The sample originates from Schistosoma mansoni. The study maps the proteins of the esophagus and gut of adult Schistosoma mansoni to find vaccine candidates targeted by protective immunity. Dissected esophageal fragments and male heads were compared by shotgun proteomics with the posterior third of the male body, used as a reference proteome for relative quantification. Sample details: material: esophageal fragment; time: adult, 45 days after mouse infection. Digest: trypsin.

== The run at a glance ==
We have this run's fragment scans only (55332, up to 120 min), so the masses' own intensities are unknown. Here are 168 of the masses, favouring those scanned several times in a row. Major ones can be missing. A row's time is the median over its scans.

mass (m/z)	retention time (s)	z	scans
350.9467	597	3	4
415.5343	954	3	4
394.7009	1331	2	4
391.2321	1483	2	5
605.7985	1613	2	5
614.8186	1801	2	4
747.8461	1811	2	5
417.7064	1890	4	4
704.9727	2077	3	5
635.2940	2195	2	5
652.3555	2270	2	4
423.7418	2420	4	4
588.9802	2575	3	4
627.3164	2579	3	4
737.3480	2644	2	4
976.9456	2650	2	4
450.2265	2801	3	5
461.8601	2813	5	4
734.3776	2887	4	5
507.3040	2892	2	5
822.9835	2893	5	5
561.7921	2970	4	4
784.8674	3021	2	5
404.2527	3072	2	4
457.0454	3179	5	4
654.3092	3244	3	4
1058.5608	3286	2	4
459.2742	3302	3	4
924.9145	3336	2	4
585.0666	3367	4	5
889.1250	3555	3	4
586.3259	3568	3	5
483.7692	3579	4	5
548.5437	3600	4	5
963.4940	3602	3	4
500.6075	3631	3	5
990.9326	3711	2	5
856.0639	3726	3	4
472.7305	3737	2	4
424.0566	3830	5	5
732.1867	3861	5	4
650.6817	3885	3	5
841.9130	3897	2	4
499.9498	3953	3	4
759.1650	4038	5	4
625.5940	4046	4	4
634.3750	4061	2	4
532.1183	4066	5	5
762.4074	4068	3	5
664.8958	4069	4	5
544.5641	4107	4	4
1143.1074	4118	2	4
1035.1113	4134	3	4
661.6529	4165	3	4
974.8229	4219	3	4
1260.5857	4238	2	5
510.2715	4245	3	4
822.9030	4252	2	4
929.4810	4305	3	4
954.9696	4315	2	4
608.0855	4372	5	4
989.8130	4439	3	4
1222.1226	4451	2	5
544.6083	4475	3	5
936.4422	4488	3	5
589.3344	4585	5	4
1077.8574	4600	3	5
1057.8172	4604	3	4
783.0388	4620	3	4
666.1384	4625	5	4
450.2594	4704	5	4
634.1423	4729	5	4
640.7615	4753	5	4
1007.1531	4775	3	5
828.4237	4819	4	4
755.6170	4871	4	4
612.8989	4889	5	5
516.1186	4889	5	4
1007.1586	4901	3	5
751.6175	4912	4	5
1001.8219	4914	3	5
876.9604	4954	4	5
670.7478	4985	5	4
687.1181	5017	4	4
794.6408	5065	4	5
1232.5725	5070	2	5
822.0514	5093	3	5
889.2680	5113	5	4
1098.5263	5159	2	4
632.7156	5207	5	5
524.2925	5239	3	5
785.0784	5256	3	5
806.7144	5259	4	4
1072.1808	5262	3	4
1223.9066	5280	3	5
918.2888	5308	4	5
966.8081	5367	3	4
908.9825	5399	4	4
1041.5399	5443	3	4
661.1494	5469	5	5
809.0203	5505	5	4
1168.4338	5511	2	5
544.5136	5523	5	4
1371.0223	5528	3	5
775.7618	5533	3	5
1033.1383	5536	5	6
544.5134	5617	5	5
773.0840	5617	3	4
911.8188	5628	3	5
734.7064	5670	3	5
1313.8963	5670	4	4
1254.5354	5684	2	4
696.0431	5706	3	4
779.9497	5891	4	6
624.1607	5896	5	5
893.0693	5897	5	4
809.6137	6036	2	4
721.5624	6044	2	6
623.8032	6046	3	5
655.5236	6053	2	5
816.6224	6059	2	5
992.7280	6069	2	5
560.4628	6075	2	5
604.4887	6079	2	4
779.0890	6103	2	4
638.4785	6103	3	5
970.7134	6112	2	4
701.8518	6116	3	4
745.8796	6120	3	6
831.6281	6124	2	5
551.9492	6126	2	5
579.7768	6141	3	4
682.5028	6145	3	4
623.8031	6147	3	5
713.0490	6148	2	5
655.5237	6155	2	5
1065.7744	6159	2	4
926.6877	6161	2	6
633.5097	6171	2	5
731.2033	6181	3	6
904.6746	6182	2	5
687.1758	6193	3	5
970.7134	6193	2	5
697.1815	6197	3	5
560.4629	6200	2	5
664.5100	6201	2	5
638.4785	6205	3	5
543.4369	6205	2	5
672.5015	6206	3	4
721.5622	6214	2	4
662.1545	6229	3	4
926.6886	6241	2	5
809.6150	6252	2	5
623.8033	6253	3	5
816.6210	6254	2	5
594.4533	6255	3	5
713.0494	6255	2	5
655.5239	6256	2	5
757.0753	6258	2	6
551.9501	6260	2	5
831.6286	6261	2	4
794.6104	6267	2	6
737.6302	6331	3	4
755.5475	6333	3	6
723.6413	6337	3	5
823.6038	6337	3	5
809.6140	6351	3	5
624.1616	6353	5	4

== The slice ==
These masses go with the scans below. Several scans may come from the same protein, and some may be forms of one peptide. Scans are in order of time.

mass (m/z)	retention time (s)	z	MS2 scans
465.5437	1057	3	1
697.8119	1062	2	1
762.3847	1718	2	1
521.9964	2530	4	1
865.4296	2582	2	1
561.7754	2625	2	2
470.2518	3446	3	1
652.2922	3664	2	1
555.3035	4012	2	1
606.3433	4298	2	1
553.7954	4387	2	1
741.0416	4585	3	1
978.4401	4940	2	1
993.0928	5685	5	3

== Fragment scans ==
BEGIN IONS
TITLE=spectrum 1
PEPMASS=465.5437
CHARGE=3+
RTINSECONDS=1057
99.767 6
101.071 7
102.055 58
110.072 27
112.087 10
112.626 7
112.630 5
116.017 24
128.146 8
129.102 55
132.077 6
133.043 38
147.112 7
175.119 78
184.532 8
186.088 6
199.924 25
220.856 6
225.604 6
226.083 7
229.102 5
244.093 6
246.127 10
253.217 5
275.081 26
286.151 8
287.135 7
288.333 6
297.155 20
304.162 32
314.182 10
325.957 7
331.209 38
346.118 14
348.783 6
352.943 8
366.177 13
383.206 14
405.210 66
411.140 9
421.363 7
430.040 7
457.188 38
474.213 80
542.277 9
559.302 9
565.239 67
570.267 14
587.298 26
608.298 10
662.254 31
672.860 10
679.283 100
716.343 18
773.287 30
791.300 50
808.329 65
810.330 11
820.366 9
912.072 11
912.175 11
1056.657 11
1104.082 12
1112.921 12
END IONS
Labelled peaks: y5 = 679.283; b4 = 474.213; y1 = 175.119; y4 = 565.239; y3 = 405.210; y6 = 808.329; imm(E) = 102.055; y6-NH3 = 791.300; b4-NH3 = 457.188; imm(C(cam)) = 133.043; y2 = 304.162; y5-NH3 = 662.254; b5 = 587.298; internal-NC[Carbamidomethyl] = 275.081; b3-NH3 = 297.155; b6 = 716.343; internal-ANC[Carbamidomethyl] = 346.118; b5-NH3 = 570.267; b3 = 314.182; imm(R-NH3) = 112.087; a5 = 559.302; y2-H2O = 286.151; internal-EN-H2O = 226.083; y2-NH3 = 287.135; internal-AN = 186.088; internal-EN = 244.093
Candidates:
#1 KANC[Carbamidomethyl]IENC[Carbamidomethyl]TER - 0.99
From: Mitochondrial import inner membrane translocase subunit (A0A5K4F8L2)

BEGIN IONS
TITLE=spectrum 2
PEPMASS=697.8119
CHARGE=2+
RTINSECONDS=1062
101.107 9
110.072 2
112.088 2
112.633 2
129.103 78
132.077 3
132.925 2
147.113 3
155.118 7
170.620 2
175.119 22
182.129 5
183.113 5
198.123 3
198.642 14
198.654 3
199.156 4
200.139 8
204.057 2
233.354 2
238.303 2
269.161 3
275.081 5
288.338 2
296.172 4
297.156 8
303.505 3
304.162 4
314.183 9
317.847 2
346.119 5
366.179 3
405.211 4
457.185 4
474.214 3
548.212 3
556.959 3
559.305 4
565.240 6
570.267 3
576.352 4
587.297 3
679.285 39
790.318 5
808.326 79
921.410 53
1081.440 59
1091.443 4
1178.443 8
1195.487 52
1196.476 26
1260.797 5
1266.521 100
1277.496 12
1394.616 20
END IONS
Same neutral mass as scan 1, at another charge and at about the same time. Recurring here: scan 1's b4, b5, y1, y2, y3, y4, y5 and y6.
Labelled peaks: y10 = 1266.521; y6 = 808.326; y8 = 1081.440; y7 = 921.410; y9 = 1195.487; y5 = 679.285; y1 = 175.119; prec = 1394.616; b3 = 314.183; a1 = 101.107; b3-NH3 = 297.156; b2 = 200.139; y4 = 565.240; b2-H2O = 182.129; internal-NC[Carbamidomethyl] = 275.081; internal-ANC[Carbamidomethyl] = 346.119; b2-NH3 = 183.113; y6-H2O = 790.318; y3 = 405.211; b3-H2O = 296.172; y2 = 304.162; b4-NH3 = 457.185; a5 = 559.305; b5 = 587.297; b5-NH3 = 570.267; y4-NH3 = 548.212; b4 = 474.214; imm(R-NH3) = 112.088
Candidates:
#1 KANC[Carbamidomethyl]IENC[Carbamidomethyl]TER - 0.99
From: Mitochondrial import inner membrane translocase subunit (A0A5K4F8L2)

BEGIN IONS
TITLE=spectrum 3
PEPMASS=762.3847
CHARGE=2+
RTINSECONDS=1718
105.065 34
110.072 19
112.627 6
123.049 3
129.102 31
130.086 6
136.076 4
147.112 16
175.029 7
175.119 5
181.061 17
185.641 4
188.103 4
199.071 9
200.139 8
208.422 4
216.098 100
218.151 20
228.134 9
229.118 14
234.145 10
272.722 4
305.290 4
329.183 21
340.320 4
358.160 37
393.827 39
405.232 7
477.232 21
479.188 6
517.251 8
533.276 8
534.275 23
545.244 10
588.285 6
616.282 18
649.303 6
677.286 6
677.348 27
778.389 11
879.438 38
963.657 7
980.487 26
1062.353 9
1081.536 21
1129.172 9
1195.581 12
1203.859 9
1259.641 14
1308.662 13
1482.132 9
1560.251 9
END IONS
Labelled peaks: b2 = 216.098; y8 = 879.438; y1-H2O = 129.102; y6 = 677.348; y9 = 980.487; b3 = 329.183; y4 = 477.232; y10 = 1081.536; y1 = 147.112; y12 = 1308.662; y11 = 1195.581; y7 = 778.389; y2 = 234.145; b2-NH3 = 199.071; internal-LN = 228.134; internal-LN-CO = 200.139; y1-NH3 = 130.086; a2 = 188.103
Candidates:
#1 SQLNTTTTSLNESK - 0.99
From: Pre-mRNA-splicing factor RBM22 (A0A3Q0KDH1)

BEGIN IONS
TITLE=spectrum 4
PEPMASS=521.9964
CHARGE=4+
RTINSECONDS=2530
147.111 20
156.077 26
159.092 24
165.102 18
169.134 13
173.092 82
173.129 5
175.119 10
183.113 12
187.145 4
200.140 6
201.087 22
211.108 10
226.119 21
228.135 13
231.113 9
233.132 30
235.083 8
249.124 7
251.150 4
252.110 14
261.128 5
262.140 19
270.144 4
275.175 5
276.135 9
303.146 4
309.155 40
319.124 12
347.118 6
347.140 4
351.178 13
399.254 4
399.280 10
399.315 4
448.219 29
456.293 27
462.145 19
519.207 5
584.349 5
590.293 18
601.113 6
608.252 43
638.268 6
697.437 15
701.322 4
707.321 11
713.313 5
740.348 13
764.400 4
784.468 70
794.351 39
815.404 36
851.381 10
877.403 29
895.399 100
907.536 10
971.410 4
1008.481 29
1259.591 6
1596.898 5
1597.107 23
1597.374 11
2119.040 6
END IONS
Labelled peaks: y7 = 895.399; a2 = 173.092; y4 = 608.252; y6 = 794.351; y8 = 1008.481; y3 = 448.219; imm(W) = 159.092; b2 = 201.087; y1 = 147.111; internal-C[Carbamidomethyl]WD = 462.145; y2 = 262.140; internal-NH = 252.110; internal-NHV = 351.178; internal-C[Carbamidomethyl]W-CO = 319.124; y5 = 707.321; internal-FQ = 276.135; internal-C[Carbamidomethyl]W = 347.118; y10 = 1259.591; internal-SVC[Carbamidomethyl] = 347.140; internal-HL = 251.150
Candidates:
#1 AEFQNHVNHLTSVC[Carbamidomethyl]WDK - 0.99
From: Mitochondrial import inner membrane translocase subunit (A0A5K4F8L2)
Apparently also in the isolation window: M[Oxidation]ISLQPALR (2+, m/z 522.80): y1 = 175.119; b2 = 261.128; y4 = 456.293; y5 = 584.349; y6 = 697.437; y7 = 784.468

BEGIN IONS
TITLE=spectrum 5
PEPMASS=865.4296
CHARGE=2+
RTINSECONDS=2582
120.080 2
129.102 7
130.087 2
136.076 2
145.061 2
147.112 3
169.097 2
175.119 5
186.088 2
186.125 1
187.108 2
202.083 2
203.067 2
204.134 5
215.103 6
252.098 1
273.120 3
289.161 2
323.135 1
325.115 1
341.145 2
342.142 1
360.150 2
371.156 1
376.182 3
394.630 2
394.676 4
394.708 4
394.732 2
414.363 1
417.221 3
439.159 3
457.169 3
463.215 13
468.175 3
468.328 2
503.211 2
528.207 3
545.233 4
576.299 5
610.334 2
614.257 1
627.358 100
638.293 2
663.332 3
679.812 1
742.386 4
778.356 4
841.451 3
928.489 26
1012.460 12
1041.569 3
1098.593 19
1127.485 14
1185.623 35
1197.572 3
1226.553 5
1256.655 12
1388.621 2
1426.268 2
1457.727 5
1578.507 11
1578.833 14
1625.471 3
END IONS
Labelled peaks: y5 = 627.358; y11 = 1185.623; y8 = 928.489; y10 = 1098.593; y12 = 1256.655; internal-VD = 215.103; y14 = 1457.727; y1 = 175.119; b6 = 545.233; y6 = 742.386; y9 = 1041.569; b3 = 273.120; y7 = 841.451; b5-NH3 = 457.169; b6-NH3 = 528.207; y3 = 417.221; internal-SV-H2O = 169.097; internal-GQ = 186.088; internal-SV = 187.108; b2 = 145.061; y5-NH3 = 610.334; y2 = 289.161; internal-SN = 202.083; b4 = 360.150; b4-H2O = 342.142; b7-H2O = 614.257
Candidates:
#1 SGQSNASGLSVDPLQNR - 0.99
From: Ran binding protein 9-related (A0A3Q0KRC5)

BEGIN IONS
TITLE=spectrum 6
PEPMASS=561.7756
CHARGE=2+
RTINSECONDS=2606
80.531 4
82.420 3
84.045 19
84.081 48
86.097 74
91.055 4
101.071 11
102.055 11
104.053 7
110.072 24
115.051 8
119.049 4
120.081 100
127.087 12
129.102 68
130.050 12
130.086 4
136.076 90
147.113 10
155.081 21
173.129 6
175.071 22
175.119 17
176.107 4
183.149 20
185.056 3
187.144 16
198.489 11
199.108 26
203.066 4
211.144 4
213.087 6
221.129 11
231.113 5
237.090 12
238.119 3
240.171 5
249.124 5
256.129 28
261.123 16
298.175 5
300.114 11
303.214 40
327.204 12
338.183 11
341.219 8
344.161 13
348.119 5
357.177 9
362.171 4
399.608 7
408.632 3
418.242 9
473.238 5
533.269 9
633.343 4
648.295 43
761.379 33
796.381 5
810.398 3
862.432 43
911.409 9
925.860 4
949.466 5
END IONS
Labelled peaks: imm(F) = 120.081; imm(L/I) = 86.097; imm(K-NH3) = 84.081; y5 = 648.295; y7 = 862.432; y2 = 303.214; y6 = 761.379; y1 = 175.119; b2 = 261.123; b3-H2O = 344.161; y4 = 533.269; y3 = 418.242; b3 = 362.171
Candidates:
#1 [Acetyl]-AFTLDDDKR - 0.99
From: Ran binding protein 9-related (A0A3Q0KRC5)

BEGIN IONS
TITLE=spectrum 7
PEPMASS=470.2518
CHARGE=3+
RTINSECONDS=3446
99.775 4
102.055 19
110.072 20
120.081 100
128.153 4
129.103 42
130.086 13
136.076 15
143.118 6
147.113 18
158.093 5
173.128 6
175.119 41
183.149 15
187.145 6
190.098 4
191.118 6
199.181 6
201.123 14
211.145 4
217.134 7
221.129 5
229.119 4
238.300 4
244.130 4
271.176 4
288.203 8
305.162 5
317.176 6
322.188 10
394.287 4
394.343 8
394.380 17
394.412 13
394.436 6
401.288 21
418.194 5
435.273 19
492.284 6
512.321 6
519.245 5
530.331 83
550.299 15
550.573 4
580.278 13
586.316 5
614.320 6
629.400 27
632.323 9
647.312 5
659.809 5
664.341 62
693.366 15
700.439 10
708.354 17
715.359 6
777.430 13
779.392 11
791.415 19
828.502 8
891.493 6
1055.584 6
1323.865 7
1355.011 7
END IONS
Labelled peaks: imm(F) = 120.081; y5 = 664.341; y1 = 175.119; y3 = 435.273; y4 = 550.299; y6 = 777.430; y2 = 322.188; b6 = 632.323; b6-H2O = 614.320; y5-NH3 = 647.312; y1-NH3 = 158.093; b5 = 519.245; y2-NH3 = 305.162; b4 = 418.194
Candidates:
#1 SSKDTILNDLFR - 0.99
From: Ran binding protein 9-related (A0A3Q0KRC5)

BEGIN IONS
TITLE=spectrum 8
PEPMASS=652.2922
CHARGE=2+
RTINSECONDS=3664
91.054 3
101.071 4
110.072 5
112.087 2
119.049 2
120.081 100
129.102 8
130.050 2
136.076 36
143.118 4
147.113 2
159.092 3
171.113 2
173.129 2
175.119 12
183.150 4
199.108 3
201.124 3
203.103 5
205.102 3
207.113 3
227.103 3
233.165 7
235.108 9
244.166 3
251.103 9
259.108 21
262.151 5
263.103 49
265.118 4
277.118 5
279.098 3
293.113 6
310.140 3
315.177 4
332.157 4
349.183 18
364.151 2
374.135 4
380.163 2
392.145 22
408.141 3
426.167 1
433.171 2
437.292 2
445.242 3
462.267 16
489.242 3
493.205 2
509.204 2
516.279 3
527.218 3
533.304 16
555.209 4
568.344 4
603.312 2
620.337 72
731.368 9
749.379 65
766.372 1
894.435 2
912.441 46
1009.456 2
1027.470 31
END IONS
Labelled peaks: imm(F) = 120.081; y6 = 620.337; y7 = 749.379; internal-FD = 263.103; y8 = 912.441; imm(Y) = 136.076; y9 = 1027.470; b3 = 392.145; b2-H2O = 259.108; y3 = 349.183; y5 = 533.304; y4 = 462.267; y1 = 175.119; y7-H2O = 731.368; internal-DY-CO = 251.103; internal-FD-CO = 235.108; internal-YE = 293.113; y2 = 262.151; b2 = 277.118; b3-H2O = 374.135; y3-NH3 = 332.157; b4 = 555.209; internal-YE-CO = 265.118; internal-LS = 201.124; a4 = 527.218; y5-NH3 = 516.279; internal-DYE = 408.141; y4-NH3 = 445.242; internal-DY = 279.098; b1 = 130.050; y8-H2O = 894.435; imm(R-NH3) = 112.087; internal-LS-CO = 173.129; y9-H2O = 1009.456; a3 = 364.151; y6-NH3 = 603.312; internal-FDY = 426.167
Candidates:
#1 [Acetyl]-SFDYESALSSR - 0.99
From: Mitochondrial import inner membrane translocase subunit (A0A5K4F8L2)

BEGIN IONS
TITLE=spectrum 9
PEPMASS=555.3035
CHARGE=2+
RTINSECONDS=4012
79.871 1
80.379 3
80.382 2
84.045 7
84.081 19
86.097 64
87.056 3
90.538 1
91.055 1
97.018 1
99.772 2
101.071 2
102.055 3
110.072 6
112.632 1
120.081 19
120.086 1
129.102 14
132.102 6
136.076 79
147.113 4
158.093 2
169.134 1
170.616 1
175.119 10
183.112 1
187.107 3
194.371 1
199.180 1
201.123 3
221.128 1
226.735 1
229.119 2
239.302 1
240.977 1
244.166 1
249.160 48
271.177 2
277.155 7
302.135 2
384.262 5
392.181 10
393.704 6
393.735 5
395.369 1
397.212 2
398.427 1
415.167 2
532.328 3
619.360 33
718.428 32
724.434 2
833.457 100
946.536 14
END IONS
Labelled peaks: y7 = 833.457; imm(Y) = 136.076; imm(L/I) = 86.097; a2 = 249.160; y5 = 619.360; y6 = 718.428; y8 = 946.536; b3 = 392.181; y1 = 175.119; b2 = 277.155; y3-NH3 = 384.262; y4 = 532.328; internal-VS = 187.107; internal-LD-CO = 201.123; internal-DVS = 302.135; internal-LD = 229.119; y1-NH3 = 158.093; y2-NH3 = 271.177
Candidates:
#1 YLDVSMLLR - 0.99
From: Mitochondrial import inner membrane translocase subunit (A0A5K4F8L2)

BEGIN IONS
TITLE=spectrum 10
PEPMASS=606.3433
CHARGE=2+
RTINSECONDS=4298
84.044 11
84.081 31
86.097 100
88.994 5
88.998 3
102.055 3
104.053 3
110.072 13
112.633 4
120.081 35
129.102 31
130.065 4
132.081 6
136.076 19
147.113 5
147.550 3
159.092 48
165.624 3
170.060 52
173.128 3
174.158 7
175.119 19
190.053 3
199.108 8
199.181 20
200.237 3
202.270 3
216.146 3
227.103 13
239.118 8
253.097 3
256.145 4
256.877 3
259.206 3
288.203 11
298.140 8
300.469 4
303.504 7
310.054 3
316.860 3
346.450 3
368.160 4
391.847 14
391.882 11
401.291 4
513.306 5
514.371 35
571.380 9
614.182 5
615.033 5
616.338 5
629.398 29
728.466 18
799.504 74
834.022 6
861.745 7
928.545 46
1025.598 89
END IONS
Labelled peaks: imm(L/I) = 86.097; y9 = 1025.598; y7 = 799.504; imm(W) = 159.092; y8 = 928.545; y4 = 514.371; y5 = 629.398; y1 = 175.119; y6 = 728.466; internal-PE = 227.103; y2 = 288.203; imm(E-H2O) = 84.044; internal-PEA = 298.140; internal-PE-CO = 199.108; y9²⁺ = 513.306; y3 = 401.291; a2 = 256.145; imm(E) = 102.055
Candidates:
#1 WPEAVDILLR - 0.99
From: Ran binding protein 9-related (A0A3Q0KRC5)

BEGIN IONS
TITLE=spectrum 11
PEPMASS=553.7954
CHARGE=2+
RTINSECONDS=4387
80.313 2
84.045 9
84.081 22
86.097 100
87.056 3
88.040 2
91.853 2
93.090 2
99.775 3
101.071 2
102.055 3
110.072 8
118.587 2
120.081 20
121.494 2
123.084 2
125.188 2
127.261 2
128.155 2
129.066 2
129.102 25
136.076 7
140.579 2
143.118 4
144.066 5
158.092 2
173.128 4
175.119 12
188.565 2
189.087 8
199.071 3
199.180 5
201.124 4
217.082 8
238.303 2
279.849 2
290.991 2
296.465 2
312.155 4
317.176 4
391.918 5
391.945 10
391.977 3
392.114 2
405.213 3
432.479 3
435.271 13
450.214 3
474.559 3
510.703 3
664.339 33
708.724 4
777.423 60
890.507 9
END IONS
Against scan 7, the neutral mass is about 302.16 Da lighter. Recurring here: that scan's y1, y3, y5 and y6. Moved by the same mass: that scan's b5 to 217.082 (b2 here).
Labelled peaks: imm(L/I) = 86.097; y6 = 777.423; y5 = 664.339; imm(F) = 120.081; y3 = 435.271; y1 = 175.119; y7 = 890.507; b2 = 217.082; a2 = 189.087; b3-H2O = 312.155; imm(N) = 87.056; b2-H2O = 199.071; a1 = 88.040; y1-NH3 = 158.092
Candidates:
#1 DTILNDLFR - 0.99
From: Ran binding protein 9-related (A0A3Q0KRC5)

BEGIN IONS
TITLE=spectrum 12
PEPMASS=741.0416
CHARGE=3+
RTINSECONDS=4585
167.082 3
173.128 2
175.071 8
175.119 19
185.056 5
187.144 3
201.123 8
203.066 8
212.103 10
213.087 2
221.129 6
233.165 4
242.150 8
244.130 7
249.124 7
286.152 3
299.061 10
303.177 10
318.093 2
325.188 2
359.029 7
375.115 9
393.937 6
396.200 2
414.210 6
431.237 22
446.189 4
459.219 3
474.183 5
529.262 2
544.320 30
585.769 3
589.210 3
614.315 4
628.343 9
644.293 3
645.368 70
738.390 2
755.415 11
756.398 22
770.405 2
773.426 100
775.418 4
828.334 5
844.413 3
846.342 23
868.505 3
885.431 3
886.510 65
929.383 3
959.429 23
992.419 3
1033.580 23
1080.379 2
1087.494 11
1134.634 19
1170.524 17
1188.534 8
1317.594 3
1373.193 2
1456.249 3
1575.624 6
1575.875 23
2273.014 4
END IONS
Labelled peaks: y6 = 773.426; y5 = 645.368; y7 = 886.510; y4 = 544.320; b8 = 846.342; y8 = 1033.580; b9 = 959.429; y3 = 431.237; y6-NH3 = 756.398; y9 = 1134.634; y1 = 175.119; b11-H2O = 1170.524; b10 = 1087.494; y6-H2O = 755.415; y2 = 303.177; y5-NH3 = 628.343; b4 = 375.115; b2 = 203.066; a2 = 175.071; internal-LQ = 242.150; b11 = 1188.534; internal-TF = 249.124; internal-DK = 244.130; internal-TF-CO = 221.129; y3-NH3 = 414.210; b2-H2O = 185.056; b8-H2O = 828.334; b5 = 474.183; a5 = 446.189; b12-H2O = 1317.594; y2-NH3 = 286.152; b6 = 589.210; b11-H2O²⁺ = 585.769; y7-H2O = 868.505; b3 = 318.093
Candidates:
#1 DSDGVDKELQTFIQTIQQR - 0.99
From: Mitochondrial import inner membrane translocase subunit (A0A5K4F8L2)

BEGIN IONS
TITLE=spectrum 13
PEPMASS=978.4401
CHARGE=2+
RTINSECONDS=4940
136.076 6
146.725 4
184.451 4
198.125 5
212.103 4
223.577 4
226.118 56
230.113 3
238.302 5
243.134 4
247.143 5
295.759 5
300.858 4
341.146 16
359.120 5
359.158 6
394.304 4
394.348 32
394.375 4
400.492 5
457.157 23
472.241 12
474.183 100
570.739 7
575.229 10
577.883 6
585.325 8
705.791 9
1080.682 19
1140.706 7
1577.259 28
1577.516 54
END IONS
Labelled peaks: y4 = 474.183; internal-PQ = 226.118; y4-NH3 = 457.157; b4-H2O = 341.146; b5 = 472.241; y5 = 575.229; b6 = 585.325; imm(Y) = 136.076; b4 = 359.158; y3-H2O = 359.120; internal-PQ-CO = 198.125; internal-EL = 243.134; b3-H2O = 212.103; b3 = 230.113
Candidates:
#1 TGAELLEEYDIFTPQDD - 0.90
From: Essential MCU regulator, mitochondrial (A0A3Q0KQ20)

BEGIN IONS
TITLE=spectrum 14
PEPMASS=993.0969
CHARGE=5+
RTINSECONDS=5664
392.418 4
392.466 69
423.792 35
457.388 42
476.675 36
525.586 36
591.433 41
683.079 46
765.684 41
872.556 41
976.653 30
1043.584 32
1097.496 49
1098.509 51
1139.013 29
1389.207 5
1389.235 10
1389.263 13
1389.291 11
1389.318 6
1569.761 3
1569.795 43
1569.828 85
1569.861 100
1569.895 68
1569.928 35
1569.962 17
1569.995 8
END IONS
Labelled peaks: no assignments
Candidates: no peptide assigned

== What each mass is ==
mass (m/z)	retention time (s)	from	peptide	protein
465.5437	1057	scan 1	KANC[Carbamidomethyl]IENC[Carbamidomethyl]TER	Mitochondrial import inner membrane translocase subunit (A0A5K4F8L2)
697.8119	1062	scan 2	KANC[Carbamidomethyl]IENC[Carbamidomethyl]TER	Mitochondrial import inner membrane translocase subunit (A0A5K4F8L2)
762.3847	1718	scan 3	SQLNTTTTSLNESK	Pre-mRNA-splicing factor RBM22 (A0A3Q0KDH1)
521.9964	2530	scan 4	AEFQNHVNHLTSVC[Carbamidomethyl]WDK	Mitochondrial import inner membrane translocase subunit (A0A5K4F8L2)
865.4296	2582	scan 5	SGQSNASGLSVDPLQNR	Ran binding protein 9-related (A0A3Q0KRC5)
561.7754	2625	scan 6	[Acetyl]-AFTLDDDKR	Ran binding protein 9-related (A0A3Q0KRC5)
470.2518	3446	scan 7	SSKDTILNDLFR	Ran binding protein 9-related (A0A3Q0KRC5)
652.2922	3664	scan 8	[Acetyl]-SFDYESALSSR	Mitochondrial import inner membrane translocase subunit (A0A5K4F8L2)
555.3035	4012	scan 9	YLDVSMLLR	Mitochondrial import inner membrane translocase subunit (A0A5K4F8L2)
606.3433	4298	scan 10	WPEAVDILLR	Ran binding protein 9-related (A0A3Q0KRC5)
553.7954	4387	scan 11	DTILNDLFR	Ran binding protein 9-related (A0A3Q0KRC5)
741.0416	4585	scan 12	DSDGVDKELQTFIQTIQQR	Mitochondrial import inner membrane translocase subunit (A0A5K4F8L2)
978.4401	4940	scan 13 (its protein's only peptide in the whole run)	TGAELLEEYDIFTPQDD	Essential MCU regulator, mitochondrial (A0A3Q0KQ20) (rests on one peptide)
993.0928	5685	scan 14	unknown	-

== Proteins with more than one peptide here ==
- Scans 1, 2, 4, 8, 9 and 12: 5 peptides of Mitochondrial import inner membrane translocase subunit (A0A5K4F8L2). These scans cover residues 2-48 and 62-81 of its 93 residues.
- Scans 5, 6, 7, 10 and 11: 5 peptides of Ran binding protein 9-related (A0A3Q0KRC5). These scans cover residues 2-10, 391-412 and 1020-1036 of its 1285 residues.